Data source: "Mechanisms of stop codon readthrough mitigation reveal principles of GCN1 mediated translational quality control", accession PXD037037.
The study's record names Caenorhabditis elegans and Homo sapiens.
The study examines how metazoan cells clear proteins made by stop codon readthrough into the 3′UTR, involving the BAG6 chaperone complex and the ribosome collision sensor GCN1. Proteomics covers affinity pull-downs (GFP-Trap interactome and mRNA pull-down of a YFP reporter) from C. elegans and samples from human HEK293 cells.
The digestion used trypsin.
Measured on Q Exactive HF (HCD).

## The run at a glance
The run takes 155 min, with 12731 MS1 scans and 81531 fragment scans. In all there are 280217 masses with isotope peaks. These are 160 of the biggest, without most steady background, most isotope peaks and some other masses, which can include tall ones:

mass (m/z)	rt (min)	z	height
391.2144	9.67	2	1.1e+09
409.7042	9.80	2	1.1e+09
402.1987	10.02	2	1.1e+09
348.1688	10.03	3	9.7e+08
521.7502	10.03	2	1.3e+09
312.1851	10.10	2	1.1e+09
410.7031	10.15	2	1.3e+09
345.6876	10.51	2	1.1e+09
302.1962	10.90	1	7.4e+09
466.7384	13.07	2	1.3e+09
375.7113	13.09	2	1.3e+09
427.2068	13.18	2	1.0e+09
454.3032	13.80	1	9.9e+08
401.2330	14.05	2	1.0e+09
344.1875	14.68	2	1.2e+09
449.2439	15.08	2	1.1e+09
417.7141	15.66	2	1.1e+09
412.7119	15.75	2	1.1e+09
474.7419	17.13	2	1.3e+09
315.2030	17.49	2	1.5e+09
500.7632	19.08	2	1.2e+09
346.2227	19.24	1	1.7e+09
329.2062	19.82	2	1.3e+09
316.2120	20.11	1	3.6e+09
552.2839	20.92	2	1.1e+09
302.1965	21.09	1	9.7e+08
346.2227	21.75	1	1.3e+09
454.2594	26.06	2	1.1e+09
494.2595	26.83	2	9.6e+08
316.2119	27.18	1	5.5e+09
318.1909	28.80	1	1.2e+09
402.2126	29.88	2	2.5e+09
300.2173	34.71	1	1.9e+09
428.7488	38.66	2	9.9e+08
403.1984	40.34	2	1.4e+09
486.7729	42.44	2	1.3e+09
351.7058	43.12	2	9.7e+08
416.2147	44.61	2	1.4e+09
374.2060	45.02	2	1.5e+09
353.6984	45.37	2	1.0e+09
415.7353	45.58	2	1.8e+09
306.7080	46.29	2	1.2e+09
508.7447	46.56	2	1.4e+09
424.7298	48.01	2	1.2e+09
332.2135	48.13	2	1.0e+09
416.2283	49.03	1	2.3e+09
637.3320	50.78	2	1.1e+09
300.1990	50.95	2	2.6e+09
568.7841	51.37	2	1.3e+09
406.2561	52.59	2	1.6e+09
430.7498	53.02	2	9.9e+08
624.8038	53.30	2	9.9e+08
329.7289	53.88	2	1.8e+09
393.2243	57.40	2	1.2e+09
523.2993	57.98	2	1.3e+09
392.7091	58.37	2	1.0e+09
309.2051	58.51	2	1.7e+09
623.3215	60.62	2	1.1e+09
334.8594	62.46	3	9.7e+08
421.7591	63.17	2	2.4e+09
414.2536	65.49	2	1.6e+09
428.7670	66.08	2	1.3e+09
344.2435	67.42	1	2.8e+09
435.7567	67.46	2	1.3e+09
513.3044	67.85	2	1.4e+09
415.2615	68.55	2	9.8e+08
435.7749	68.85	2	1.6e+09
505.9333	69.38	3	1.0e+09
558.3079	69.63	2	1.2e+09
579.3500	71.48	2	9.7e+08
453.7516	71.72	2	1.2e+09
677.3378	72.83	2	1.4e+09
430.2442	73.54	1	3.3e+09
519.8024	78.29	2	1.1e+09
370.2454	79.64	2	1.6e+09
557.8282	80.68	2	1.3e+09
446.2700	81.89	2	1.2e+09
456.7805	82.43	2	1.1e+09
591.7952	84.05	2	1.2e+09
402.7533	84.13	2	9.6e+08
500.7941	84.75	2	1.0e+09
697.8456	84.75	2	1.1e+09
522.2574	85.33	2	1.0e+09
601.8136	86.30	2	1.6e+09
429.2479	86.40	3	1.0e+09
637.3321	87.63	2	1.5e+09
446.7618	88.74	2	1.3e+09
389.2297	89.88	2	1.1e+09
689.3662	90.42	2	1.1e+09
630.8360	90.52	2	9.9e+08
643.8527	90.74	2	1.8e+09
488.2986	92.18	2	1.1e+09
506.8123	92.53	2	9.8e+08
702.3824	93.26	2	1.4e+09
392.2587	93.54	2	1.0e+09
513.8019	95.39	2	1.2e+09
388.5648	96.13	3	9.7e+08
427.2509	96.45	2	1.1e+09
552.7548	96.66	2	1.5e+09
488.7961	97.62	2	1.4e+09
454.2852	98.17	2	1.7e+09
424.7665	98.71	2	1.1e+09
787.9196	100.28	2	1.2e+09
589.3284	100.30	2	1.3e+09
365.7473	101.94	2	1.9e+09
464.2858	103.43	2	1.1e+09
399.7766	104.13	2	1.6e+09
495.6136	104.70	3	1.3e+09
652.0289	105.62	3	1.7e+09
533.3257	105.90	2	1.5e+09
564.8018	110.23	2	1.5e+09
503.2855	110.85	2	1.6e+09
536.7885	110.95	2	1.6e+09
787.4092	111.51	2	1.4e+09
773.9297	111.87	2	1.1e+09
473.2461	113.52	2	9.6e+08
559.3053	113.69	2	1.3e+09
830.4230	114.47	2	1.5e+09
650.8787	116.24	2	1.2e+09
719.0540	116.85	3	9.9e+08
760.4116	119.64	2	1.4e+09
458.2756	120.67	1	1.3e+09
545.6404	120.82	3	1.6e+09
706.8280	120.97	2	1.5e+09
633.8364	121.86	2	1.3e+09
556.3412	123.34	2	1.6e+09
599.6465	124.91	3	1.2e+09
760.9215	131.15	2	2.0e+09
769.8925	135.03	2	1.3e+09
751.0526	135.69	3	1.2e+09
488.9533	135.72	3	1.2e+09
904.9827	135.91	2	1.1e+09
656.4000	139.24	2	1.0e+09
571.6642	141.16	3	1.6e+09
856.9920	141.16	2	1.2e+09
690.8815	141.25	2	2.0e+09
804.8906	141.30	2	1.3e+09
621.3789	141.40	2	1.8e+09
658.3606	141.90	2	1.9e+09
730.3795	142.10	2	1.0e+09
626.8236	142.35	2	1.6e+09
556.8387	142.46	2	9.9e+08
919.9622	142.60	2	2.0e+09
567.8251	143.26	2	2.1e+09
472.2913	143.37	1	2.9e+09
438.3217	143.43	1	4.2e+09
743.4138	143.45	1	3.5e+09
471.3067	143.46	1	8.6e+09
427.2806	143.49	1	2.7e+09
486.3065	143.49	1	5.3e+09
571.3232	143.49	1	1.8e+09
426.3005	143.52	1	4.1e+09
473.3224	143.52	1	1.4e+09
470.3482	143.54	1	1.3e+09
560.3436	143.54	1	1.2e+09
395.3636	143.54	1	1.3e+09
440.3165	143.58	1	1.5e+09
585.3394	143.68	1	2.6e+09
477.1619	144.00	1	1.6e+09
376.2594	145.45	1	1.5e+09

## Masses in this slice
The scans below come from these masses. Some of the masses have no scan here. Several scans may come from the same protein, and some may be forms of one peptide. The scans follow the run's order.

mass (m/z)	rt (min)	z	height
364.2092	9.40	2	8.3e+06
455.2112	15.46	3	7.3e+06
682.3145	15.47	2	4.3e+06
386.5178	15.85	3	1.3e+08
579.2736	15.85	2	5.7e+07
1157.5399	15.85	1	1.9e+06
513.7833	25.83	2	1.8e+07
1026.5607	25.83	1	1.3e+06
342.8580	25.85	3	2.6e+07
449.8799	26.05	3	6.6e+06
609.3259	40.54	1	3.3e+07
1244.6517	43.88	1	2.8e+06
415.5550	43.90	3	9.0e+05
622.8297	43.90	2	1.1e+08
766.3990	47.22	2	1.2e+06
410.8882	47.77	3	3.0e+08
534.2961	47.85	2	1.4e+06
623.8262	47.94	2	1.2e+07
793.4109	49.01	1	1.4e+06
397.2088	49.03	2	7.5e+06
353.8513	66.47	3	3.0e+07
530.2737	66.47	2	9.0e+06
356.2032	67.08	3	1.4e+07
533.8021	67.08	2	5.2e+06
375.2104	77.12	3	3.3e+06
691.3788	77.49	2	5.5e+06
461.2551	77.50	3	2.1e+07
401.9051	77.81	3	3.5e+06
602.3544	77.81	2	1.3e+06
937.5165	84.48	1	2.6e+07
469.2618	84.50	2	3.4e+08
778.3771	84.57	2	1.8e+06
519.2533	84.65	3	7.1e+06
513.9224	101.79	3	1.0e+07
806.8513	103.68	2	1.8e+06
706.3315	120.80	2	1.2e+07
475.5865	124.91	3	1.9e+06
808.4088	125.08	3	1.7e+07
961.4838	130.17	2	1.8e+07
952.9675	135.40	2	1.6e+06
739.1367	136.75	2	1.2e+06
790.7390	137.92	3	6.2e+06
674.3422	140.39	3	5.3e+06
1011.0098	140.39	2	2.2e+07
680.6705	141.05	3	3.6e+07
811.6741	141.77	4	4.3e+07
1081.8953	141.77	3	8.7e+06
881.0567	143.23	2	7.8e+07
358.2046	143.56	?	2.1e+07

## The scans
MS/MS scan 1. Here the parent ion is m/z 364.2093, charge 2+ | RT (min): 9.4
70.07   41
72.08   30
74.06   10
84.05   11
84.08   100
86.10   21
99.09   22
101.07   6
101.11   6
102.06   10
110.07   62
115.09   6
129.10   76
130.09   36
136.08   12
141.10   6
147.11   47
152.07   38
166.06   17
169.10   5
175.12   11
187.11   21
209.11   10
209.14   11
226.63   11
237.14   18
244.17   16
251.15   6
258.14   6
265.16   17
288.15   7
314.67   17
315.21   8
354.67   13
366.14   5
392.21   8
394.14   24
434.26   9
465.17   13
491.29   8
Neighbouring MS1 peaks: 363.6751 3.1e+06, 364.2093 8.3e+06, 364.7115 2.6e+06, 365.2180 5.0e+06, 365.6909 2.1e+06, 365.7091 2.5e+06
Peaks accounted for: 147.11 = y1 +K | 392.21 = y4 +SGT | 491.29 = y5 +V | 314.67 = y6^2+ +H | 237.14 = b2 +VH | 129.10 = y1-18 | 130.09 = y1-17 | 288.15 = y3-17 | 209.14 = a2 | 72.08 = immonium V | 74.06 = immonium T | 84.08 = immonium K-17 | 101.11 = immonium K | 110.07 = immonium H
Proposed sequence: VHVSGTK
Reliability: 95%
Other candidates: none found
Protein: 60S ribosomal protein L32 (rpl-32, Q22716)

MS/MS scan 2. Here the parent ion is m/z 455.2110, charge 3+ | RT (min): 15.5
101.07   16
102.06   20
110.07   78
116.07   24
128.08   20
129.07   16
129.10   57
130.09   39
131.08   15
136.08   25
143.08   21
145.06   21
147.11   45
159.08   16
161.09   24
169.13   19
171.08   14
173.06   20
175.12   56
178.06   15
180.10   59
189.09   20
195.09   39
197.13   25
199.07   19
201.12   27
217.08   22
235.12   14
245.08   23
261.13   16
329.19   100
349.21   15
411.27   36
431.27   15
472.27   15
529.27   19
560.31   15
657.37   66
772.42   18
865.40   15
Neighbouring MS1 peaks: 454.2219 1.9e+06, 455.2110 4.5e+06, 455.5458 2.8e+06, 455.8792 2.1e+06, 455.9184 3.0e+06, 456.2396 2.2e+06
Peaks accounted for: 147.11 = y1 +K | 431.27 = y3 +RQ | 560.31 = y4 +E | 657.37 = y5 +P | 329.19 = y5^2+ | 261.13 = b2 +LM(ox) | 129.10 = y1-18 | 130.09 = y1-17 | 197.13 = b2-64 | 101.07 = immonium Q | 102.06 = immonium E
Proposed sequence: LM(ox)DESDPERQK
Reliability: 99%
Other candidates: none found
Protein: PAT complex subunit CCDC47 (ccdc-47, Q23382)

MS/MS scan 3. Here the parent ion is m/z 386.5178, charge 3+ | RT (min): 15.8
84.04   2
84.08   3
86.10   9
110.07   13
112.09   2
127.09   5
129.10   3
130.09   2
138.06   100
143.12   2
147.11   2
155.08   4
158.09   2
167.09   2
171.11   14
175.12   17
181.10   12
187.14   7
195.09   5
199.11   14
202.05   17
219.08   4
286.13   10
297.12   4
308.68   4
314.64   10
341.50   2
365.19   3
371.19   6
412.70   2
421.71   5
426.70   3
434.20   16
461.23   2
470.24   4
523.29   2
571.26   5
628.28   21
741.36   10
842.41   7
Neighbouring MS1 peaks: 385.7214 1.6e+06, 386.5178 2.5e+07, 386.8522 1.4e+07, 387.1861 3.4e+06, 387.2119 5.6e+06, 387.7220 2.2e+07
Peaks accounted for: 175.12 = y1 +R | 434.20 = y4 +GSD | 571.26 = y5 +H | 286.13 = y5^2+ | 628.28 = y6 +G | 314.64 = y6^2+ | 741.36 = y7 +I | 371.19 = y7^2+ | 842.41 = y8 +T | 421.71 = y8^2+ | 470.24 = y9^2+ +P | 219.08 = b2 +AM(ox) | 158.09 = y1-17 | 412.70 = y8-18^2+ | 461.23 = y9-18^2+ | 155.08 = b2-64 | 523.29 = b6-64 | 365.19 = parent-64^3+ | 143.12 = IG-28 internal | 167.09 = GH-28 internal | 171.11 = IG internal | 181.10 = PT-18 internal | 195.09 = GH internal | 199.11 = PT internal | 86.10 = immonium L/I | 110.07 = immonium H | 112.09 = immonium R-17
Proposed sequence: AM(ox)PTIGHGSDR
Reliability: 99%
Other candidates: none found
Protein: 60S ribosomal protein L32 (rpl-32, Q22716)

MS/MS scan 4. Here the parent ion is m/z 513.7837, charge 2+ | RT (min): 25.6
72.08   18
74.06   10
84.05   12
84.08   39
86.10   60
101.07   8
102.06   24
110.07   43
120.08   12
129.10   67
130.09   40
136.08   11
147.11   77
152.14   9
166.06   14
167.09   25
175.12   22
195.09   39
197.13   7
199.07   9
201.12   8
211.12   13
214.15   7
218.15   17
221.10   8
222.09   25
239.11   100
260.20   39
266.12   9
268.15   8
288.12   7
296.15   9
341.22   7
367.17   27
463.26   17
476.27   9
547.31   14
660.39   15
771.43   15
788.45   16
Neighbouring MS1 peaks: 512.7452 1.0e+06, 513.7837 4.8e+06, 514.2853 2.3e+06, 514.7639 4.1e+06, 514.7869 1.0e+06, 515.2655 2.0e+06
Peaks accounted for: 147.11 = y1 +K | 260.20 = y2 +L | 476.27 = y4 +SE | 547.31 = y5 +A | 660.39 = y6 +I | 788.45 = y7 +Q | 463.26 = y8^2+ +H | 239.11 = b2 +TH | 367.17 = b3 +Q | 129.10 = y1-18 | 130.09 = y1-17 | 771.43 = y7-17 | 221.10 = b2-18 | 74.06 = a1 | 211.12 = a2 | 266.12 = HQ internal | 288.12 = ASE internal | 84.05 = immonium E-18 | 84.08 = immonium K-17 | 86.10 = immonium L/I | 101.07 = immonium Q | 102.06 = immonium E | 110.07 = immonium H
Proposed sequence: THQIASELK
Reliability: 99%
Other candidates: none found
Protein: DUF3810 domain-containing protein (C23H3.2, H2KYX4)

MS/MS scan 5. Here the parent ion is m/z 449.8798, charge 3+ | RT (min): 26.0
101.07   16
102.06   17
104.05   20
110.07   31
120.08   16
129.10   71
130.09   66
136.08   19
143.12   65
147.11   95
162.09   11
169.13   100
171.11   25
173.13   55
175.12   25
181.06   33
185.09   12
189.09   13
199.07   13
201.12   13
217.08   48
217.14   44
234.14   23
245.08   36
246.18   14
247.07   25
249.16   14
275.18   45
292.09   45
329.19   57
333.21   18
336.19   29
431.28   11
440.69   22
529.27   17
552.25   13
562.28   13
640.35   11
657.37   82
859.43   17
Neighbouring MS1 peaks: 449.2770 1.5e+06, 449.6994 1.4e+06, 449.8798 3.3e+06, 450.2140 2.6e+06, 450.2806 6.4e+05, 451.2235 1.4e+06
Compared with scan 2, the neutral mass is about 15.99 Da lighter. Recurring here: that scan's y1, y3, y5 and y5^2+.
Peaks accounted for: 147.11 = y1 +K | 275.18 = y2 +Q | 431.28 = y3 +R | 657.37 = y5 +PE | 329.19 = y5^2+ | 859.43 = y7 +SD | 552.25 = y9^2+ +DE | 129.10 = y1-18 | 130.09 = y1-17 | 640.35 = y5-17 | 217.14 = a2 | 101.07 = immonium Q | 102.06 = immonium E | 104.05 = immonium M
Proposed sequence: LMDESDPERQK
Reliability: 99%
Other candidates: none found
Protein: PAT complex subunit CCDC47 (ccdc-47, Q23382)

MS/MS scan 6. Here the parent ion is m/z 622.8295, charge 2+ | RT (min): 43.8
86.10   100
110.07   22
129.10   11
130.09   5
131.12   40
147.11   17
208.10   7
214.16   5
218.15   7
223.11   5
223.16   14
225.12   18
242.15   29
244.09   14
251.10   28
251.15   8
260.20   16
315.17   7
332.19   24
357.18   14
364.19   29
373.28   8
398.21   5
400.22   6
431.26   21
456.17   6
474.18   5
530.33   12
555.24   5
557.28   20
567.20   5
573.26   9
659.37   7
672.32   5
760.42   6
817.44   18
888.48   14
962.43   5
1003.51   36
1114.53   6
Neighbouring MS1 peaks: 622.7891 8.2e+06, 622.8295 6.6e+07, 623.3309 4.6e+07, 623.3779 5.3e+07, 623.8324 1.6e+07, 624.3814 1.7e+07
Peaks accounted for: 147.11 = y1 +K | 218.15 = y2 +A | 332.19 = y3 +N | 431.26 = y4 +V | 530.33 = y5 +V | 659.37 = y6 +E | 760.42 = y7 +T | 817.44 = y8 +G | 888.48 = y9 +A | 1003.51 = y10 +D | 242.15 = b2 +IQ | 357.18 = b3 +D | 129.10 = y1-18 | 130.09 = y1-17 | 315.17 = y3-17 | 400.22 = y8-18^2+ | 1114.53 = y11-17 | 557.28 = y11-18^2+ | 225.12 = b2-17 | 214.16 = a2 | 244.09 = QD internal | 86.10 = immonium L/I
Proposed sequence: IQDAGTEVVNAK
Reliability: 99%
Other candidates: none found
Protein: Malate dehydrogenase, mitochondrial (mdh-2, O02640)

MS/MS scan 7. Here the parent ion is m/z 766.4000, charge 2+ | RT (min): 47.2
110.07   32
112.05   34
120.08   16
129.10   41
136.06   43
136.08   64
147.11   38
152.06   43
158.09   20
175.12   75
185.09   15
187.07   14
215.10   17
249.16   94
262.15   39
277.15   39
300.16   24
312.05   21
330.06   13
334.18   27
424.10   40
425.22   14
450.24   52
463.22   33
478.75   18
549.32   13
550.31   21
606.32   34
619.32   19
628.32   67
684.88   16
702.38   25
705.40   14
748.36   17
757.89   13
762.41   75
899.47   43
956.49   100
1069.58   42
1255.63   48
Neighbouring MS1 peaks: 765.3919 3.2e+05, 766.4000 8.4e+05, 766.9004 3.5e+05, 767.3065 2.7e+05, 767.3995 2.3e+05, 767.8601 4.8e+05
Peaks accounted for: 175.12 = y1 +R | 262.15 = y2 +S | 606.32 = y5 +SAK(cm) | 705.40 = y6 +V | 762.41 = y7 +G | 899.47 = y8 +H | 450.24 = y8^2+ | 956.49 = y9 +G | 478.75 = y9^2+ | 1069.58 = y10 +I | 1255.63 = y12 +GE | 628.32 = y12^2+ | 277.15 = b2 +YI | 334.18 = b3 +G | 463.22 = b4 +E | 158.09 = y1-17 | 619.32 = y12-18^2+ | 249.16 = a2 | 757.89 = parent-17^2+ | 187.07 = GE internal | 300.16 = IGE internal | 110.07 = immonium H | 136.08 = immonium Y
Proposed sequence: YIGEIGHGVSAK(cm)SR
Reliability: 70%
Other candidates: none found
Protein: 60S ribosomal protein L32 (rpl-32, Q22716), if the peptide is right

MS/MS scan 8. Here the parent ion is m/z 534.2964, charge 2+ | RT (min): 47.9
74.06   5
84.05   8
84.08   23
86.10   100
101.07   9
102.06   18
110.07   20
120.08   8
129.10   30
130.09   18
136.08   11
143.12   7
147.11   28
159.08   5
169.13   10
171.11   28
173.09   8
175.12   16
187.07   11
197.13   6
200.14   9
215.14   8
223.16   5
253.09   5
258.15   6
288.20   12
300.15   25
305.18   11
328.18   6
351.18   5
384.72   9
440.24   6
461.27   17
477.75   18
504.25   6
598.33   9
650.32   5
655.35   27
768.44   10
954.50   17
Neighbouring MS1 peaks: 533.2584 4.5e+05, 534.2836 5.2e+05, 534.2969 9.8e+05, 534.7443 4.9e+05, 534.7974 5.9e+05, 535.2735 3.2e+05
Peaks accounted for: 147.11 = y1 +K | 305.18 = y3 +SA | 461.27 = y5 +GV | 598.33 = y6 +H | 655.35 = y7 +G | 328.18 = y7^2+ | 768.44 = y8 +I | 384.72 = y8^2+ | 954.50 = y10 +GE | 477.75 = y10^2+ | 171.11 = b2 +IG | 300.15 = b3 +E | 129.10 = y1-18 | 130.09 = y1-17 | 200.14 = y2-18 | 440.24 = y9-18^2+ | 143.12 = a2 | 159.08 = SA internal | 187.07 = GE internal | 258.15 = VSA internal | 351.18 = GHGV internal | 84.05 = immonium E-18 | 84.08 = immonium K-17 | 86.10 = immonium L/I | 102.06 = immonium E | 110.07 = immonium H
Proposed sequence: IGEIGHGVSAK
Reliability: 99%
Other candidates: none found
Protein: 60S ribosomal protein L32 (rpl-32, Q22716)

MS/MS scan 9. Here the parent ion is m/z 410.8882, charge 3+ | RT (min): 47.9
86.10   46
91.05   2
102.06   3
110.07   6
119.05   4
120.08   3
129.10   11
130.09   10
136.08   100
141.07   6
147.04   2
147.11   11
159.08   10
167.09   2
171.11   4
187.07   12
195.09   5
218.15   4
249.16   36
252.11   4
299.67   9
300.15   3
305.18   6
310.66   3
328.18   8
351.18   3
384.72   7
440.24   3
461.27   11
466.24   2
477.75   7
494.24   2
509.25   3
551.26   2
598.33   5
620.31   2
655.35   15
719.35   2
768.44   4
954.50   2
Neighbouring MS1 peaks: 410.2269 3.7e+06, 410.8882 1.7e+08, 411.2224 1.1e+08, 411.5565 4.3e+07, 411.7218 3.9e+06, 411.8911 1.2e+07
Relative to scan 8, this peptide measures about 163.06 Da heavier. The peaks in common include that scan's y5, y6, y7, y7^2+, y8, y8^2+, y10 and y10^2+.
Peaks accounted for: 147.11 = y1 +K | 218.15 = y2 +A | 305.18 = y3 +S | 461.27 = y5 +GV | 598.33 = y6 +H | 299.67 = y6^2+ | 655.35 = y7 +G | 328.18 = y7^2+ | 768.44 = y8 +I | 384.72 = y8^2+ | 954.50 = y10 +GE | 477.75 = y10^2+ | 129.10 = y1-18 | 130.09 = y1-17 | 440.24 = y9-18^2+ | 249.16 = a2 | 141.07 = SA-18 internal | 159.08 = SA internal | 167.09 = GH-28 internal | 171.11 = IG internal | 187.07 = GE internal | 195.09 = GH internal | 252.11 = GHG internal | 300.15 = IGE internal | 351.18 = GHGV internal | 86.10 = immonium L/I | 102.06 = immonium E | 110.07 = immonium H | 136.08 = immonium Y
Proposed sequence: YIGEIGHGVSAK
Reliability: 99%
Other candidates: none found
Protein: 60S ribosomal protein L32 (rpl-32, Q22716)

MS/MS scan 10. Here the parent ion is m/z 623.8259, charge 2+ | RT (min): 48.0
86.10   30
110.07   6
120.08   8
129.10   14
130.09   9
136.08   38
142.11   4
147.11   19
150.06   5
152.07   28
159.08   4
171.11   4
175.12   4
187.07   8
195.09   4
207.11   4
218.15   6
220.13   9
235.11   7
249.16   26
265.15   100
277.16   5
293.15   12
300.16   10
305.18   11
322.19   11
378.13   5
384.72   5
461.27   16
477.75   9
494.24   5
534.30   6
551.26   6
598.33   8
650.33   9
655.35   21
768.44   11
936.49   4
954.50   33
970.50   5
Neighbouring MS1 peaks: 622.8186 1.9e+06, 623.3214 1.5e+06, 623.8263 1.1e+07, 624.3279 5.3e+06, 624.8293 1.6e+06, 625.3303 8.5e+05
Peaks accounted for: none made
Proposed sequence: no confident match

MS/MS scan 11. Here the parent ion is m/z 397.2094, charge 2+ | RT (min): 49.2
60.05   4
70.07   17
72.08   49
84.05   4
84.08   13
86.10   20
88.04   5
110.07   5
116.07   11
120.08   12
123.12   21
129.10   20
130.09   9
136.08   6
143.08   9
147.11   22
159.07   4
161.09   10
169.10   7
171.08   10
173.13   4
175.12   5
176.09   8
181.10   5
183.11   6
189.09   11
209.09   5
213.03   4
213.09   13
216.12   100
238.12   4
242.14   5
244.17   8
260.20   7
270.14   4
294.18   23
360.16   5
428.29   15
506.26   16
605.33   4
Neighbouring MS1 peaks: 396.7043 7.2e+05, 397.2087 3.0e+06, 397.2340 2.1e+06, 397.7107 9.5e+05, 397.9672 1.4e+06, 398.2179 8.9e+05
Peaks accounted for: 147.11 = y1 +K | 294.18 = y2 +F | 506.26 = y4 +PD | 605.33 = y5 +V | 189.09 = b2 +ST | 129.10 = y1-18 | 130.09 = y1-17 | 171.08 = b2-18 | 270.14 = b3-18 | 60.05 = a1 | 161.09 = a2 | 360.16 = PDF internal | 70.07 = immonium P | 72.08 = immonium V | 84.08 = immonium K-17 | 88.04 = immonium D | 120.08 = immonium F
Proposed sequence: STVPDFK
Reliability: 95%
Other candidates: none found
Protein: Large ribosomal subunit protein mL52 (CELE_Y95D11A.1, Q9U1P7)

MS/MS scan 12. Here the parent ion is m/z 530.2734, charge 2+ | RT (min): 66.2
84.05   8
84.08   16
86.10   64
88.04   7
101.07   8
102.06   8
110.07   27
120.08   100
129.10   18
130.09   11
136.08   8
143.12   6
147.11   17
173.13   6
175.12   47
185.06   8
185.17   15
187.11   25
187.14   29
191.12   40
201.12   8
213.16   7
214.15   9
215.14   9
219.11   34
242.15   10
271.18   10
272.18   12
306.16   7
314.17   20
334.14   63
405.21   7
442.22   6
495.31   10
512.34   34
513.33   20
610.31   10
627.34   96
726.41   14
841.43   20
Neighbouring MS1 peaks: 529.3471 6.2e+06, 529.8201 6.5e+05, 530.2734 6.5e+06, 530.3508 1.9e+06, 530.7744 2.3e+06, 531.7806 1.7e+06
Peaks accounted for: 175.12 = y1 +R | 627.34 = y5 | 314.17 = y5^2+ | 726.41 = y6 +V | 841.43 = y7 +D | 219.11 = b2 +FA | 334.14 = b3 +D | 442.22 = y3-17 | 610.31 = y5-17 | 191.12 = a2 | 306.16 = PAH internal | 88.04 = immonium D | 110.07 = immonium H | 120.08 = immonium F
Proposed sequence: FADVPAHFR
Reliability: 98%
Other candidates: none found
Protein: PAT complex subunit CCDC47 (ccdc-47, Q23382)

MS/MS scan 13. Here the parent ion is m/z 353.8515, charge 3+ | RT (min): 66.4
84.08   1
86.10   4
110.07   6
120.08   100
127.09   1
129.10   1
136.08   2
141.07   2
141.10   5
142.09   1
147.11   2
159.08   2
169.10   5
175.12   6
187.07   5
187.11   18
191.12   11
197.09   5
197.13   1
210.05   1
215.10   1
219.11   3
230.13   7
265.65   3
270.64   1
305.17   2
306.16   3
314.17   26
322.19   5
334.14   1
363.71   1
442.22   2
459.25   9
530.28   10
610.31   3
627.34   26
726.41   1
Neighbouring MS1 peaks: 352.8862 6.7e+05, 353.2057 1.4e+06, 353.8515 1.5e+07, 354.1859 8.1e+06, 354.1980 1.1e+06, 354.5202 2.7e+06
Same neutral mass as scan 12, at another charge and at about the same time. The peaks in common include that scan's b2, b3, y1, y5, y5^2+ and y6.
Peaks accounted for: 175.12 = y1 +R | 322.19 = y2 +F | 459.25 = y3 +H | 230.13 = y3^2+ | 530.28 = y4 +A | 265.65 = y4^2+ | 627.34 = y5 +P | 314.17 = y5^2+ | 726.41 = y6 +V | 363.71 = y6^2+ | 219.11 = b2 +FA | 334.14 = b3 +D | 305.17 = y2-17 | 442.22 = y3-17 | 610.31 = y5-17 | 191.12 = a2 | 141.10 = PA-28 internal | 159.08 = AD-28 internal | 169.10 = PA internal | 187.07 = AD internal | 187.11 = DV-28 internal | 197.13 = VP internal | 215.10 = DV internal | 306.16 = PAH internal | 110.07 = immonium H | 120.08 = immonium F
Proposed sequence: FADVPAHFR
Reliability: 99%
Other candidates: none found
Protein: PAT complex subunit CCDC47 (ccdc-47, Q23382)

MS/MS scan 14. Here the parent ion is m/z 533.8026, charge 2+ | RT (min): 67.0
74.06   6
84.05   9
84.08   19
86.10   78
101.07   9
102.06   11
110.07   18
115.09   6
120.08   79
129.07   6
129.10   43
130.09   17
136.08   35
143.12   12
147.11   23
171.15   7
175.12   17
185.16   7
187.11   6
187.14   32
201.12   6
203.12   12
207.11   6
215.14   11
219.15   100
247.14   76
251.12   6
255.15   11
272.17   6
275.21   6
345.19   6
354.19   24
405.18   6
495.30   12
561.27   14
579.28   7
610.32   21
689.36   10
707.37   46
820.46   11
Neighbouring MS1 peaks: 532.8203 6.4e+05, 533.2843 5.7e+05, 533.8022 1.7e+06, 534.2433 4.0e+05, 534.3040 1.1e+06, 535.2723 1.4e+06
Peaks accounted for: 147.11 = y1 +K | 275.21 = y2 +K | 495.30 = y4 +GY | 610.32 = y5 +N(deam) | 707.37 = y6 +P | 354.19 = y6^2+ | 820.46 = y7 +L | 247.14 = b2 +FV | 129.10 = y1-18 | 130.09 = y1-17 | 219.15 = a2 | 561.27 = PN(deam)GYK internal | 84.08 = immonium K-17 | 86.10 = immonium L/I | 120.08 = immonium F | 136.08 = immonium Y
Proposed sequence: FVLPN(deam)GYKK
Reliability: 99%
Other candidates: none found
Protein: 60S ribosomal protein L32 (rpl-32, Q22716)

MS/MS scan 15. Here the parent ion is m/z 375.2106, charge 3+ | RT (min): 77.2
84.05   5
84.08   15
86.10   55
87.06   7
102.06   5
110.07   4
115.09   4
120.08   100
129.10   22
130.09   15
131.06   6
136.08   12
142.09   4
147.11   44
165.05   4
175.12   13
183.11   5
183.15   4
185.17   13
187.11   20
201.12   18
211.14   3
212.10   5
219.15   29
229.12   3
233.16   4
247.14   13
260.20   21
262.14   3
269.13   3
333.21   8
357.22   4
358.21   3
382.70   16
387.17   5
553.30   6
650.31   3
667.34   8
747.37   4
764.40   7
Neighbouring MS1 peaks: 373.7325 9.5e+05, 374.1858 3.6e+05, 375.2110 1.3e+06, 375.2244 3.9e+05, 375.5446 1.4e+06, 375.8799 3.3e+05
Compared with scan 14, this peptide measures about 57.02 Da heavier. The peaks in common include that scan's b2 and y1. Moved by the same mass, divided by the ion's charge: that scan's y5 to 667.34, y6 to 764.40, y6^2+ to 382.70.
Peaks accounted for: 147.11 = y1 +K | 333.21 = y2 +K(cm) | 553.30 = y4 +GY | 667.34 = y5 +N | 764.40 = y6 +P | 382.70 = y6^2+ | 247.14 = b2 +FV | 129.10 = y1-18 | 130.09 = y1-17 | 650.31 = y5-17 | 747.37 = y6-17 | 219.15 = a2 | 183.15 = LP-28 internal | 211.14 = LP internal | 212.10 = PN internal | 269.13 = PNG internal | 84.08 = immonium K-17 | 86.10 = immonium L/I | 87.06 = immonium N | 120.08 = immonium F | 136.08 = immonium Y
Proposed sequence: FVLPNGYK(cm)K
Reliability: 75%
Other candidates: none found
Protein: 60S ribosomal protein L32 (rpl-32, Q22716), if the peptide is right

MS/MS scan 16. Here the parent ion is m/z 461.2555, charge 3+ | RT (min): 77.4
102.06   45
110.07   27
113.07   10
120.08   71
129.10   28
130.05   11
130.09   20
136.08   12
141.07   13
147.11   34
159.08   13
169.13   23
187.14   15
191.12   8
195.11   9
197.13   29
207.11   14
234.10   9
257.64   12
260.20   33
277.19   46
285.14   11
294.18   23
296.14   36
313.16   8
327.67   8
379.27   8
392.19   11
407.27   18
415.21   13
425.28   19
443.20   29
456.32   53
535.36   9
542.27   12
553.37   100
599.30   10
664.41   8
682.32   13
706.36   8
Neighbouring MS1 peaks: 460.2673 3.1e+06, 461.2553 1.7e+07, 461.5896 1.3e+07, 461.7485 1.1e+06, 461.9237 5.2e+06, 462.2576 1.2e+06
Peaks accounted for: 147.11 = y1 +K | 260.20 = y2 +L | 456.32 = y4 +PV | 553.37 = y5 +P | 277.19 = y5^2+ | 159.08 = b2 +GT | 296.14 = b3 +H | 443.20 = b4 +F | 542.27 = b5 +V | 599.30 = b6 +G | 129.10 = y1-18 | 130.09 = y1-17 | 664.41 = y6-18 | 141.07 = b2-18 | 415.21 = a4 | 169.13 = PV-28 internal | 195.11 = PP internal | 197.13 = PV internal | 285.14 = HF internal | 294.18 = PPV internal | 407.27 = PPVL internal | 102.06 = immonium E | 110.07 = immonium H | 120.08 = immonium F
Proposed sequence: GTHFVGTEPPVLK
Reliability: 99%
Other candidates: none found
Protein: Iron-binding zinc finger CDGSH type domain-containing protein (cisd-3.1, Q9U3A1)

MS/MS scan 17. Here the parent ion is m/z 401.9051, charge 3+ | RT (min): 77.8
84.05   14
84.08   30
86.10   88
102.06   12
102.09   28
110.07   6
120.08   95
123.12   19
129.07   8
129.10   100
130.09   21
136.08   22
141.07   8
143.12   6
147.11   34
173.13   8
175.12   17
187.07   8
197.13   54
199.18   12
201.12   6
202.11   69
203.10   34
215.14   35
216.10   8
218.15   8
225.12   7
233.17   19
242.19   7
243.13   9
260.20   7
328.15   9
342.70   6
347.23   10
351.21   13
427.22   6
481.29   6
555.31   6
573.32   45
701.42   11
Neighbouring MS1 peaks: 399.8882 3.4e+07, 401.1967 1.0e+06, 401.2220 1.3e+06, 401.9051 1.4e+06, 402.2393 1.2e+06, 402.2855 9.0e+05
Peaks accounted for: 147.11 = y1 +K | 347.23 = y3 +TV | 573.32 = y5 +PE | 701.42 = y6 +K | 351.21 = y6^2+ | 481.29 = y8^2+ +FL | 243.13 = b2 +EL | 129.10 = y1-18 | 130.09 = y1-17 | 555.31 = y5-18 | 342.70 = y6-17^2+ | 225.12 = b2-18 | 102.06 = a1 | 215.14 = a2 | 173.13 = TV-28 internal | 201.12 = TV internal | 242.19 = LK internal | 328.15 = PET internal | 427.22 = PETV internal | 84.05 = immonium E-18 | 84.08 = immonium K-17 | 86.10 = immonium L/I | 120.08 = immonium F
Proposed sequence: ELFLKPETVK
Reliability: 99%
Other candidates: none found
Protein: Nuclear Pore complex Protein (npp-3, Q21436)

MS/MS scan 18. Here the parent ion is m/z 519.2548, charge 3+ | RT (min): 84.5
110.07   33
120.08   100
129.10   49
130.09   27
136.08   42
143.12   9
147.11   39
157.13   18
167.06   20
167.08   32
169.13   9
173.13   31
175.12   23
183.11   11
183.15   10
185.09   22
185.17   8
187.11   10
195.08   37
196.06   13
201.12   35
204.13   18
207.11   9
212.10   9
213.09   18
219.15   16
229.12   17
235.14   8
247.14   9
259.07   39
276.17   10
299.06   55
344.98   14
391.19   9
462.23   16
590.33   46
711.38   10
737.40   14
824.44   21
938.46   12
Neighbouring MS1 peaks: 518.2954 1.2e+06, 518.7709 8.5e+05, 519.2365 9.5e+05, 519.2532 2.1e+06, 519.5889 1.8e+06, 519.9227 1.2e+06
Peaks accounted for: 147.11 = y1 +K | 590.33 = y5 | 737.40 = y6 +F | 824.44 = y7 +S | 938.46 = y8 +N | 129.10 = y1-18 | 130.09 = y1-17 | 213.09 = b2-64 | 259.07 = b2-18 | 462.23 = LNSF internal | 120.08 = immonium F
Proposed sequence: EM(ox)LDLNSFASERK
Reliability: 90%
Other candidates: none found
Protein: PAT complex subunit CCDC47 (ccdc-47, Q23382)

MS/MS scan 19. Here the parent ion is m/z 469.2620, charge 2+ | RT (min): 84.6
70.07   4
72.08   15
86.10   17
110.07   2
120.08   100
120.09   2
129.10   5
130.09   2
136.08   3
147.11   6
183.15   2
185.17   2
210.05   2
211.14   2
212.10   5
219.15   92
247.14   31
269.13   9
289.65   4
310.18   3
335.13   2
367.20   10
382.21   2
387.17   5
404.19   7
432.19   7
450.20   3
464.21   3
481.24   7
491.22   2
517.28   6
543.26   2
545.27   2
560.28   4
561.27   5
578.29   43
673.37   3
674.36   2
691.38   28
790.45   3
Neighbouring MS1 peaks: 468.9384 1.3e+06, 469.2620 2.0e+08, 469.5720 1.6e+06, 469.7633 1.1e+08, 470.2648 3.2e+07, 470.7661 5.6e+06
Compared with scan 14, this peptide measures about 129.08 Da lighter. Shared peaks include scan 14's b2 and y1. Moved by the same mass, divided by the ion's charge: that scan's y5 to 481.24 (y4 here), y6 to 578.29 (y5 here), y6^2+ to 289.65 (y5^2+ here), y7 to 691.38 (y6 here).
Peaks accounted for: 147.11 = y1 +K | 310.18 = y2 +Y | 367.20 = y3 +G | 481.24 = y4 +N | 578.29 = y5 +P | 289.65 = y5^2+ | 691.38 = y6 +L | 790.45 = y7 +V | 247.14 = b2 +FV | 129.10 = y1-18 | 130.09 = y1-17 | 464.21 = y4-17 | 561.27 = y5-17 | 674.36 = y6-17 | 219.15 = a2 | 183.15 = LP-28 internal | 211.14 = LP internal | 212.10 = PN internal | 269.13 = PNG internal | 335.13 = NGY internal | 382.21 = LPNG internal | 432.19 = PNGY internal | 70.07 = immonium P | 72.08 = immonium V | 86.10 = immonium L/I | 120.08 = immonium F | 136.08 = immonium Y
Proposed sequence: FVLPNGYK
Reliability: 99%
Other candidates: none found
Protein: 60S ribosomal protein L32 (rpl-32, Q22716)

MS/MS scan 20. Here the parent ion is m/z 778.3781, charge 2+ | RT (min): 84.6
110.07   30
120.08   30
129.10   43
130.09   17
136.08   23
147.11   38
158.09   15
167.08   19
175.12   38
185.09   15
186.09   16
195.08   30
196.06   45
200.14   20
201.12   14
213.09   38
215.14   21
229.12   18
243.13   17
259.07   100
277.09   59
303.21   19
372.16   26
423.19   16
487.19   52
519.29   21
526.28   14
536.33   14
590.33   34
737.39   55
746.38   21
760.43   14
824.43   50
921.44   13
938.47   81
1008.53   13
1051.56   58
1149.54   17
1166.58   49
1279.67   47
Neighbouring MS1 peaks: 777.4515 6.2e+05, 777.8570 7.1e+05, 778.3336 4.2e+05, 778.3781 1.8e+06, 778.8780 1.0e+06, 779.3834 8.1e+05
Same neutral mass as scan 18, at another charge and at about the same time. Shared peaks include scan 18's y1, y5, y6, y7 and y8.
Peaks accounted for: 147.11 = y1 +K | 303.21 = y2 +R | 519.29 = y4 +SE | 590.33 = y5 +A | 737.39 = y6 +F | 824.43 = y7 +S | 938.47 = y8 +N | 1051.56 = y9 +L | 526.28 = y9^2+ | 1166.58 = y10 +D | 1279.67 = y11 +L | 277.09 = b2 +EM(ox) | 129.10 = y1-18 | 130.09 = y1-17 | 921.44 = y8-17 | 1149.54 = y10-17 | 213.09 = b2-64 | 259.07 = b2-18 | 372.16 = b3-18 | 487.19 = b4-18 | 746.38 = parent-64^2+ | 201.12 = LD-28 internal | 229.12 = LD internal | 120.08 = immonium F
Proposed sequence: EM(ox)LDLNSFASERK
Reliability: 99%
Other candidates: none found
Protein: PAT complex subunit CCDC47 (ccdc-47, Q23382)

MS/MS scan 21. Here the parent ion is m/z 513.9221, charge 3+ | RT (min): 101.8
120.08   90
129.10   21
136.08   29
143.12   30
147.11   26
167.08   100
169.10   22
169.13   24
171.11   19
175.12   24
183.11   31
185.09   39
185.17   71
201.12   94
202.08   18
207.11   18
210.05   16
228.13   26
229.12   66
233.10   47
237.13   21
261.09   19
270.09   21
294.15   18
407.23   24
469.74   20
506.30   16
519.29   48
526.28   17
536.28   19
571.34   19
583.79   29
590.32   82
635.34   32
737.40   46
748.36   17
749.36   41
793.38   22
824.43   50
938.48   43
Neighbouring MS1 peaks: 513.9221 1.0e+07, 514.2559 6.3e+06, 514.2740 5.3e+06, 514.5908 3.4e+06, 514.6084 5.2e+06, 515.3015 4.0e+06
Against scan 20, this peptide measures about 16.00 Da lighter. The peaks in common include that scan's y1, y4, y5, y6, y7, y8 and y9^2+. Shifted by that mass: scan 20's b2 to 261.09.
Peaks accounted for: 147.11 = y1 +K | 519.29 = y4 +SER | 590.32 = y5 +A | 737.40 = y6 +F | 824.43 = y7 +S | 938.48 = y8 +N | 469.74 = y8^2+ | 526.28 = y9^2+ +L | 583.79 = y10^2+ +D | 261.09 = b2 +EM | 129.10 = y1-18 | 233.10 = a2 | 120.08 = immonium F
Proposed sequence: EMLDLNSFASERK
Reliability: 99%
Other candidates: none found
Protein: PAT complex subunit CCDC47 (ccdc-47, Q23382)

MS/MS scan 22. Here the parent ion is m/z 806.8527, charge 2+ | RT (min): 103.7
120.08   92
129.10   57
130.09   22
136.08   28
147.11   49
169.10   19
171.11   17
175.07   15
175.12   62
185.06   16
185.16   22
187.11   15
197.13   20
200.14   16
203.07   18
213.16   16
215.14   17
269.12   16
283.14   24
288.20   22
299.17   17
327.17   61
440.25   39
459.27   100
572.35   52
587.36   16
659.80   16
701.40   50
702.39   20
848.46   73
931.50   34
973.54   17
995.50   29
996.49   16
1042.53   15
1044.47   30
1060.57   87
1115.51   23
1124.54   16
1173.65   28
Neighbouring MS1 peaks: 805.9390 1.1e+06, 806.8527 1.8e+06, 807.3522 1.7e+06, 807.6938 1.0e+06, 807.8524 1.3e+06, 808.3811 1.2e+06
Peaks accounted for: 175.12 = y1 +R | 288.20 = y2 +L | 459.27 = y4 +GN | 572.35 = y5 +I | 701.40 = y6 +E | 848.46 = y7 +F | 995.50 = y8 +M(ox) | 1124.54 = y9 +E | 203.07 = b2 +DS | 931.50 = y8-64 | 185.06 = b2-18 | 175.07 = a2 | 171.11 = IG internal | 120.08 = immonium F
Proposed sequence: DSDGNEM(ox)FEIGNLR
Reliability: 99%
Other candidates: none found
Protein: Putative RNA polymerase II transcriptional coactivator (T13F2.2, Q94045)

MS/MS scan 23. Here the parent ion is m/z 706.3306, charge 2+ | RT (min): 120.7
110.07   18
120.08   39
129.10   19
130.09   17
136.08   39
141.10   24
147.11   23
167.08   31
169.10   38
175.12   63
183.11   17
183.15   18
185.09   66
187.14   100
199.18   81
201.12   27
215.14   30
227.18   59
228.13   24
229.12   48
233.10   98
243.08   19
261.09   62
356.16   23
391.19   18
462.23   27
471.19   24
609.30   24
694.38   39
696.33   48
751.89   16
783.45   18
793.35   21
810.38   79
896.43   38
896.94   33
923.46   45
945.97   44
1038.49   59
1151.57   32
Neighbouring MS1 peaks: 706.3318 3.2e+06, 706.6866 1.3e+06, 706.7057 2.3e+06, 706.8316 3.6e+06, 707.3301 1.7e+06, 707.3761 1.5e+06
Against scan 21, the neutral mass is about 128.10 Da lighter. The peaks in common include that scan's b2. Shifted by that mass: that scan's y4 to 391.19 (y3 here), y5 to 462.23 (y4 here), y6 to 609.30 (y5 here), y7 to 696.33 (y6 here), y8 to 810.38 (y7 here).
Peaks accounted for: 175.12 = y1 +R | 391.19 = y3 +SE | 462.23 = y4 +A | 609.30 = y5 +F | 696.33 = y6 +S | 810.38 = y7 +N | 923.46 = y8 +L | 1038.49 = y9 +D | 1151.57 = y10 +L | 261.09 = b2 +EM | 793.35 = y7-17 | 243.08 = b2-18 | 356.16 = b3-18 | 471.19 = b4-18 | 233.10 = a2 | 201.12 = LD-28 internal | 228.13 = LN internal | 229.12 = LD internal | 120.08 = immonium F
Proposed sequence: EMLDLNSFASER
Reliability: 99%
Other candidates: none found
Protein: PAT complex subunit CCDC47 (ccdc-47, Q23382)

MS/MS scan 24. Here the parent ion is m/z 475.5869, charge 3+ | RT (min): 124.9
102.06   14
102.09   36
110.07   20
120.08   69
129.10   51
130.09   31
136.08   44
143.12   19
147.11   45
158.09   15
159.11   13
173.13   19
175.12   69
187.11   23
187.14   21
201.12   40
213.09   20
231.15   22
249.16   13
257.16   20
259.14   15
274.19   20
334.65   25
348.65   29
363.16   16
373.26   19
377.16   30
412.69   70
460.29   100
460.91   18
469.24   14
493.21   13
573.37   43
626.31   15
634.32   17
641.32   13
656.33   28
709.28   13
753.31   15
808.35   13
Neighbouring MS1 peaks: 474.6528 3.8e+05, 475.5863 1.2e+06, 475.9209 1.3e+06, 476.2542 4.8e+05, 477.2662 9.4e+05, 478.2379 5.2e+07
Peaks accounted for: 175.12 = y1 +R | 274.19 = y2 +V | 373.26 = y3 +V | 460.29 = y4 +S | 573.37 = y5 +L | 656.33 = y12^2+ | 753.31 = b7 | 158.09 = y1-17 | 257.16 = y2-17 | 187.14 = a2
Proposed sequence: ITQSVEGVLSVVR and a calcium ion in place of two protons (+37.947 Da), position not fixed by the fragments
Reliability: 90%
Other candidates: none found
Protein: Protein sleepless (C15H9.9, Q18032)

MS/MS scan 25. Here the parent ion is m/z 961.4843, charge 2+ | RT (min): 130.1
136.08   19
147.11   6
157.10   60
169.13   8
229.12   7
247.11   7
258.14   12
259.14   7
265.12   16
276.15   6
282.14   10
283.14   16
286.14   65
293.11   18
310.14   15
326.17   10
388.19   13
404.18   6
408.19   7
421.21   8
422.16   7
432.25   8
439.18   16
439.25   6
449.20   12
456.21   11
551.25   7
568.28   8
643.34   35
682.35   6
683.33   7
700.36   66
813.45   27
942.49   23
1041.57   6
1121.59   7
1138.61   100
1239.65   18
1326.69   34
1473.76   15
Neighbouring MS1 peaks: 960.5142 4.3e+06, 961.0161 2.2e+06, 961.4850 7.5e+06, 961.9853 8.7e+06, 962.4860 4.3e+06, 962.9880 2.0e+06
Peaks accounted for: 147.11 = y1 +K | 276.15 = y2 +E | 432.25 = y4 +GV | 643.34 = y6 +PN | 700.36 = y7 +G | 813.45 = y8 +L | 942.49 = y9 +E | 1138.61 = y11 +PV | 1239.65 = y12 +T | 1326.69 = y13 +S | 1473.76 = y14 +F | 157.10 = b2 +GV | 286.14 = b3 +E | 449.20 = b4 +Y | 682.35 = y7-18 | 683.33 = y7-17 | 1121.59 = y11-17 | 258.14 = a3 | 421.21 = a4 | 229.12 = VE internal | 265.12 = EY-28 internal | 293.11 = EY internal | 326.17 = PVE internal | 439.25 = PVEL internal | 136.08 = immonium Y
Proposed sequence: GVEYFSTPVELGPNGVEK
Reliability: 99%
Other candidates: none found
Protein: Malate dehydrogenase, mitochondrial (mdh-2, O02640)

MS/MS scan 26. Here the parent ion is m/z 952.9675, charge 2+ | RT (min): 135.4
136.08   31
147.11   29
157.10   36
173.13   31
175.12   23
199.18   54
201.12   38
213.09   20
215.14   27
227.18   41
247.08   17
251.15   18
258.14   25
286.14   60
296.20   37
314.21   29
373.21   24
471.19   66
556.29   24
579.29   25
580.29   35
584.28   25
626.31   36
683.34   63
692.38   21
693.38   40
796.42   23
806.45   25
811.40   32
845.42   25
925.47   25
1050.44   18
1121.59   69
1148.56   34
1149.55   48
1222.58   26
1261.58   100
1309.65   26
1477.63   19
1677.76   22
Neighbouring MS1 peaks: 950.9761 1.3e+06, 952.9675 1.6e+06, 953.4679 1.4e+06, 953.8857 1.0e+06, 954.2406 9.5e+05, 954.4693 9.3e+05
Relative to scan 25, the neutral mass is about 17.03 Da lighter. Shared peaks include that scan's b2, b3 and y1. Shifted by that mass: that scan's y6 to 626.31, y7 to 683.34, y8 to 796.42, y9 to 925.47, y11 to 1121.59.
Peaks accounted for: 147.11 = y1 +K | 626.31 = y6 | 683.34 = y7 +G | 796.42 = y8 +L | 925.47 = y9 +E | 1121.59 = y11 +PV | 1309.65 = y13 +ST | 157.10 = b2 +GV | 286.14 = b3 +E | 258.14 = a3 | 136.08 = immonium Y
Proposed sequence: GVEYFSTPVELGPN(-nh3)GVEK
Reliability: 70%
Other candidates: none found
Protein: Malate dehydrogenase, mitochondrial (mdh-2, O02640), if the peptide is right

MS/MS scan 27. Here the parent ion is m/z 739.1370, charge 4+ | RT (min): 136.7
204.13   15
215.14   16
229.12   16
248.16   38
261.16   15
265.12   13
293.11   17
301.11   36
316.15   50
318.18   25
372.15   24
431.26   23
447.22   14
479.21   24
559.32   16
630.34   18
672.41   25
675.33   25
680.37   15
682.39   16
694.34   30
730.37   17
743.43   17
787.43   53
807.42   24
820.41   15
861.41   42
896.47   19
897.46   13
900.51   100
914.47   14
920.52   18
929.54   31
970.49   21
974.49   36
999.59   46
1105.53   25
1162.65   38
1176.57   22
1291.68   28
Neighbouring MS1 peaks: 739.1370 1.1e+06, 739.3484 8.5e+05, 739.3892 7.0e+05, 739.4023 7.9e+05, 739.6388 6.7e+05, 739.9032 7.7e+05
Peaks accounted for: 248.16 = y2 +TK | 929.54 = y8 | 820.41 = y14^2+ | 970.49 = y17^2+ +NSV | 680.37 = b7 | 914.47 = b9 +FS | 675.33 = b19^3+
Proposed sequence: TTHGIGLFSVNSVDTHDLEPSIRLDTK at M+1
Reliability: 60%
Other candidates: none found
Protein: Vacuolar ATPase assembly protein VMA22 (CELE_F02E9.1, O01314), if the peptide is right

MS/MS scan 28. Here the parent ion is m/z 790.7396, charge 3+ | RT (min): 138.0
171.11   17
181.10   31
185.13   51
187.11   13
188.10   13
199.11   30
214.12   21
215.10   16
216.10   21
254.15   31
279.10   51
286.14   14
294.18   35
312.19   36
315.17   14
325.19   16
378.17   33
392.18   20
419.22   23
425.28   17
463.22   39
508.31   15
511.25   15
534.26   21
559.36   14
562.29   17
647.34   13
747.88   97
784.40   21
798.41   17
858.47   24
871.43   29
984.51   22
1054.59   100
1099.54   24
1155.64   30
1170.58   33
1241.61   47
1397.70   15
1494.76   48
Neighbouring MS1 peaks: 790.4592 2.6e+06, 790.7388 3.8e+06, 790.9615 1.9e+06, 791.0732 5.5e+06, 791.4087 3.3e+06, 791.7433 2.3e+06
Peaks accounted for: 419.22 = y4 | 534.26 = y5 +D | 647.34 = y6 +I | 784.40 = y7 +H | 871.43 = y8 +S | 984.51 = y9 +L | 1099.54 = y10 +D | 1170.58 = y11 +A | 1241.61 = y12 +A | 1397.70 = y14 +GV | 1494.76 = y15 +P | 747.88 = y15^2+ | 798.41 = y16^2+ +T | 185.13 = b2 +AL | 463.22 = b4 +YD | 562.29 = b5 +V | 315.17 = y3-17 | 171.11 = VA internal | 181.10 = TP-18 internal | 187.11 = DV-28 internal | 188.10 = NT-28 internal | 199.11 = TP internal | 214.12 = VN internal | 215.10 = DV internal | 216.10 = NT internal | 254.15 = PGV internal | 279.10 = YD internal | 325.19 = PGVA internal | 378.17 = YDV internal | 392.18 = LYD internal | 511.25 = PGVAAD internal
Proposed sequence: ALYDVVNTPGVAADLSHIDSNAK
Reliability: 99%
Other candidates: none found
Protein: Malate dehydrogenase, mitochondrial (mdh-2, O02640)

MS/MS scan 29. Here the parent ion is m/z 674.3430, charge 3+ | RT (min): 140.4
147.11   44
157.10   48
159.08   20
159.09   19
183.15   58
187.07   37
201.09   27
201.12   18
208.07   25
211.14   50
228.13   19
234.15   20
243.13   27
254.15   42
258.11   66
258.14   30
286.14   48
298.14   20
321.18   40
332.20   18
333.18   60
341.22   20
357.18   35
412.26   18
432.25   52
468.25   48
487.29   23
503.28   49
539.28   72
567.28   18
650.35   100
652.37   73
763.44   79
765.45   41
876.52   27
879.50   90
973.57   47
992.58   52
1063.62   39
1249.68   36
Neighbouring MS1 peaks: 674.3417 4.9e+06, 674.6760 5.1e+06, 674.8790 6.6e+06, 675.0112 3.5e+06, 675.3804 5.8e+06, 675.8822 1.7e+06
Peaks accounted for: 147.11 = y1 +K | 333.18 = y3 +GE | 432.25 = y4 +V | 503.28 = y5 +A | 650.35 = y6 +F | 763.44 = y7 +I | 876.52 = y8 +L | 973.57 = y9 +P | 487.29 = y9^2+ | 159.08 = b2 +AS | 258.14 = y2-18 | 254.15 = b3-18 | 228.13 = AVG internal | 286.14 = VGE internal | 332.20 = IFA internal | 357.18 = AVGE internal
Proposed sequence: ASLETTNDTDPLIFAVGEK
Reliability: 99%
Other candidates: none found
Protein: PAT complex subunit CCDC47 (ccdc-47, Q23382)

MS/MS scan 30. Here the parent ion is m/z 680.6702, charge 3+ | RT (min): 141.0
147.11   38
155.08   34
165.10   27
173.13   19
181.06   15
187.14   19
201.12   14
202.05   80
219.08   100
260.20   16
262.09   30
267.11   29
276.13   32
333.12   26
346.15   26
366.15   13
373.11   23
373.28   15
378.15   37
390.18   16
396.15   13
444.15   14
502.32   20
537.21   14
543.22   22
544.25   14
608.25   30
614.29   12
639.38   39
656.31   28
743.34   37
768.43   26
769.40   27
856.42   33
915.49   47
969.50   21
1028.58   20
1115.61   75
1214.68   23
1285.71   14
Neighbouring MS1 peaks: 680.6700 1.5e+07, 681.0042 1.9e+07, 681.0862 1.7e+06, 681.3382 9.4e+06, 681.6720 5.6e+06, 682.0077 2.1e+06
Peaks accounted for: none made
Proposed sequence: no confident match

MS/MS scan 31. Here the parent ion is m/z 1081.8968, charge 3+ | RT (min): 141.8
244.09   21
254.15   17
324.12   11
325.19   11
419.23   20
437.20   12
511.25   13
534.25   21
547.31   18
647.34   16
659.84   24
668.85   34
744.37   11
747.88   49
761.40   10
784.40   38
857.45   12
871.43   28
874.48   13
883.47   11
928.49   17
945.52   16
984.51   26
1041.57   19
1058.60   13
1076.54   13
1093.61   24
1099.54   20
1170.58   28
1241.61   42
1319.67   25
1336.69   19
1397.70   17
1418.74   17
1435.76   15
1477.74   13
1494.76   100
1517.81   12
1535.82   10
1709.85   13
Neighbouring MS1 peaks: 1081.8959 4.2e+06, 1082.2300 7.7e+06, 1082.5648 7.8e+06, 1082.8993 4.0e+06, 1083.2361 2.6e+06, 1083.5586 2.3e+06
Relative to scan 28, the neutral mass is about 873.47 Da heavier. Shared peaks include that scan's y8, y9, y10, y11, y12, y14, y15 and y15^2+. Shifted by that mass: scan 28's b2 to 1058.60 (b10 here), b4 to 1336.69 (b12 here), b5 to 1435.76 (b13 here).
Peaks accounted for: 419.23 = y4 | 534.25 = y5 +D | 647.34 = y6 +I | 784.40 = y7 +H | 871.43 = y8 +S | 984.51 = y9 +L | 1099.54 = y10 +D | 1170.58 = y11 +A | 1241.61 = y12 +A | 1397.70 = y14 +GV | 1494.76 = y15 +P | 747.88 = y15^2+ | 1709.85 = y17 +NT | 244.09 = b2 +QD | 761.40 = b7 | 874.48 = b8 +L | 945.52 = b9 +A | 1058.60 = b10 +L | 1336.69 = b12 +YD | 668.85 = b12^2+ | 1435.76 = b13 +V | 1477.74 = y15-17 | 324.12 = b3-17 | 437.20 = b4-17 | 744.37 = b7-17 | 857.45 = b8-17 | 928.49 = b9-17 | 1041.57 = b10-17 | 1319.67 = b12-17 | 659.84 = b12-18^2+ | 1418.74 = b13-17 | 1517.81 = b14-17 | 254.15 = PGV internal | 325.19 = PGVA internal | 511.25 = PGVAAD internal
Proposed sequence: QDPLVAHLALYDVVNTPGVAADLSHIDSNAK
Reliability: 99%
Other candidates: none found
Protein: Malate dehydrogenase, mitochondrial (mdh-2, O02640)

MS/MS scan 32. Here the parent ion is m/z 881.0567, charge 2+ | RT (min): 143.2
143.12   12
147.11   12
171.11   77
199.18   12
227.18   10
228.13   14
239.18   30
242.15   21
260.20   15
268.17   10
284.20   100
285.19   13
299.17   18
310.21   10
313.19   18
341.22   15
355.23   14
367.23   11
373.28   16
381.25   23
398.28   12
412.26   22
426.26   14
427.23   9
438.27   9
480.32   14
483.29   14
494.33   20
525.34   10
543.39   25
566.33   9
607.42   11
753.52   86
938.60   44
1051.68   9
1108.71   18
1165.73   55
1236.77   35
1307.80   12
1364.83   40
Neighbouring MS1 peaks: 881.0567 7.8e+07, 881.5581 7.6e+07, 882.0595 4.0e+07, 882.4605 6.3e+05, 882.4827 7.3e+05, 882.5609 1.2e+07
Peaks accounted for: 147.11 = y1 +K | 260.20 = y2 +L | 373.28 = y3 +L | 543.39 = y5 +GL | 753.52 = y7 +PL | 938.60 = y9 +GQ | 1051.68 = y10 +I | 1108.71 = y11 +G | 1165.73 = y12 +G | 1236.77 = y13 +A | 1307.80 = y14 +A | 1364.83 = y15 +G | 171.11 = b2 +VA | 284.20 = b3 +L | 525.34 = b6 +LGA | 143.12 = a2 | 199.18 = LL-28 internal | 227.18 = LL internal | 228.13 = GGI internal | 242.15 = LGA internal | 268.17 = PLG internal | 299.17 = IGQ internal | 313.19 = LGAA internal | 355.23 = ALLG internal | 381.25 = PLGL internal | 494.33 = PLGLL internal | 607.42 = PLGLLL internal
Proposed sequence: VALLGAAGGIGQPLGLLLK
Reliability: 99%
Other candidates: none found
Protein: Malate dehydrogenase, mitochondrial (mdh-2, O02640)

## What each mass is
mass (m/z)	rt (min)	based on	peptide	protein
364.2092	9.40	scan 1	VHVSGTK	rpl-32
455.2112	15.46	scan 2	LM(ox)DESDPERQK	ccdc-47
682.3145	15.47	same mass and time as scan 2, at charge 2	LM(ox)DESDPERQK	ccdc-47
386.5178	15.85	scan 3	AM(ox)PTIGHGSDR	rpl-32
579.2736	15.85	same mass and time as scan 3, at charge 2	AM(ox)PTIGHGSDR	rpl-32
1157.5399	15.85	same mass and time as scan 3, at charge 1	AM(ox)PTIGHGSDR	rpl-32
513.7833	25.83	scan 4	THQIASELK	C23H3.2
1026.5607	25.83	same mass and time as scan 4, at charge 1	THQIASELK	C23H3.2
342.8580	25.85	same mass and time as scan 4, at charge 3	THQIASELK	C23H3.2
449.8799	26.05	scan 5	LMDESDPERQK	ccdc-47
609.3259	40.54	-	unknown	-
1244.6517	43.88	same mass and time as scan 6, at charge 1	IQDAGTEVVNAK	mdh-2
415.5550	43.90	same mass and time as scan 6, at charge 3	IQDAGTEVVNAK	mdh-2
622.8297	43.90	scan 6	IQDAGTEVVNAK	mdh-2
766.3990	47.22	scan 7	YIGEIGHGVSAK(cm)SR (uncertain)	rpl-32, if the peptide is right
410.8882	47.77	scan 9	YIGEIGHGVSAK	rpl-32
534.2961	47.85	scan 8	IGEIGHGVSAK	rpl-32
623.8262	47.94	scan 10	unknown	-
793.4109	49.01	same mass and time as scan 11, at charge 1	STVPDFK	Large ribosomal subunit protein mL52 (Q9U1P7)
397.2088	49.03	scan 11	STVPDFK	Large ribosomal subunit protein mL52 (Q9U1P7)
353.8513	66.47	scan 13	FADVPAHFR	ccdc-47
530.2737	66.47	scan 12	FADVPAHFR	ccdc-47
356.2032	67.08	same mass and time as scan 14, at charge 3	FVLPN(deam)GYKK	rpl-32
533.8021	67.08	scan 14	FVLPN(deam)GYKK	rpl-32
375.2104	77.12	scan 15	FVLPNGYK(cm)K (uncertain)	rpl-32, if the peptide is right
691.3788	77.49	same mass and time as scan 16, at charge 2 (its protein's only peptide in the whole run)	GTHFVGTEPPVLK	cisd-3.1 (rests on one peptide)
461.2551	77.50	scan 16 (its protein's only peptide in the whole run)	GTHFVGTEPPVLK	cisd-3.1 (rests on one peptide)
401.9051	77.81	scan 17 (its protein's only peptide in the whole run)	ELFLKPETVK	npp-3 (rests on one peptide)
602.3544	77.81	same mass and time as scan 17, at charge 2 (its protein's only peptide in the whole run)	ELFLKPETVK	npp-3 (rests on one peptide)
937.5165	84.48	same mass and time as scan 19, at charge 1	FVLPNGYK	rpl-32
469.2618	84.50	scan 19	FVLPNGYK	rpl-32
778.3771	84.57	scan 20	EM(ox)LDLNSFASERK	ccdc-47
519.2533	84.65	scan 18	EM(ox)LDLNSFASERK	ccdc-47
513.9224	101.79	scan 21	EMLDLNSFASERK	ccdc-47
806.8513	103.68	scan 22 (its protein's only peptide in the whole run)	DSDGNEM(ox)FEIGNLR	T13F2.2 (rests on one peptide)
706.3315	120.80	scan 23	EMLDLNSFASER	ccdc-47
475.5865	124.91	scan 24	ITQSVEGVLSVVR plus a calcium ion in place of two protons (+37.947 Da), site not determined	C15H9.9
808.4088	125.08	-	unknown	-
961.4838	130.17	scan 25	GVEYFSTPVELGPNGVEK	mdh-2
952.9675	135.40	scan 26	GVEYFSTPVELGPN(-nh3)GVEK (uncertain)	mdh-2, if the peptide is right
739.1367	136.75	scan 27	TTHGIGLFSVNSVDTHDLEPSIRLDTK at M+1 (uncertain)	Vacuolar ATPase assembly protein VMA22 (O01314), if the peptide is right
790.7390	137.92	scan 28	ALYDVVNTPGVAADLSHIDSNAK	mdh-2
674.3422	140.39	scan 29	ASLETTNDTDPLIFAVGEK	ccdc-47
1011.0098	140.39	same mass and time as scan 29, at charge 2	ASLETTNDTDPLIFAVGEK	ccdc-47
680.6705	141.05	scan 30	unknown	-
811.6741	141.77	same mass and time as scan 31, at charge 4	QDPLVAHLALYDVVNTPGVAADLSHIDSNAK	mdh-2
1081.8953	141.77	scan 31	QDPLVAHLALYDVVNTPGVAADLSHIDSNAK	mdh-2
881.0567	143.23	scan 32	VALLGAAGGIGQPLGLLLK	mdh-2
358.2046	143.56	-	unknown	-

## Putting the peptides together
- Scans 1, 3, 8, 9, 14 and 19: 6 peptides of 60S ribosomal protein L32 (rpl-32, Q22716). These scans cover residues 2-8, 53-63, 67-75 and 94-105 of its 134 residues. Scans 7 and 15 may belong here too.
- Scans 2, 5, 12, 13, 18, 20, 21, 23 and 29: 5 peptides of PAT complex subunit CCDC47 (ccdc-47, Q23382). These scans cover residues 90-98, 217-235, 244-256 and 408-418 of its 442 residues.
- Scans 6, 25, 28, 31 and 32: 5 peptides of Malate dehydrogenase, mitochondrial (mdh-2, O02640). These scans cover residues 31-80, 234-245 and 288-305 of its 341 residues. Scan 26 may belong here too.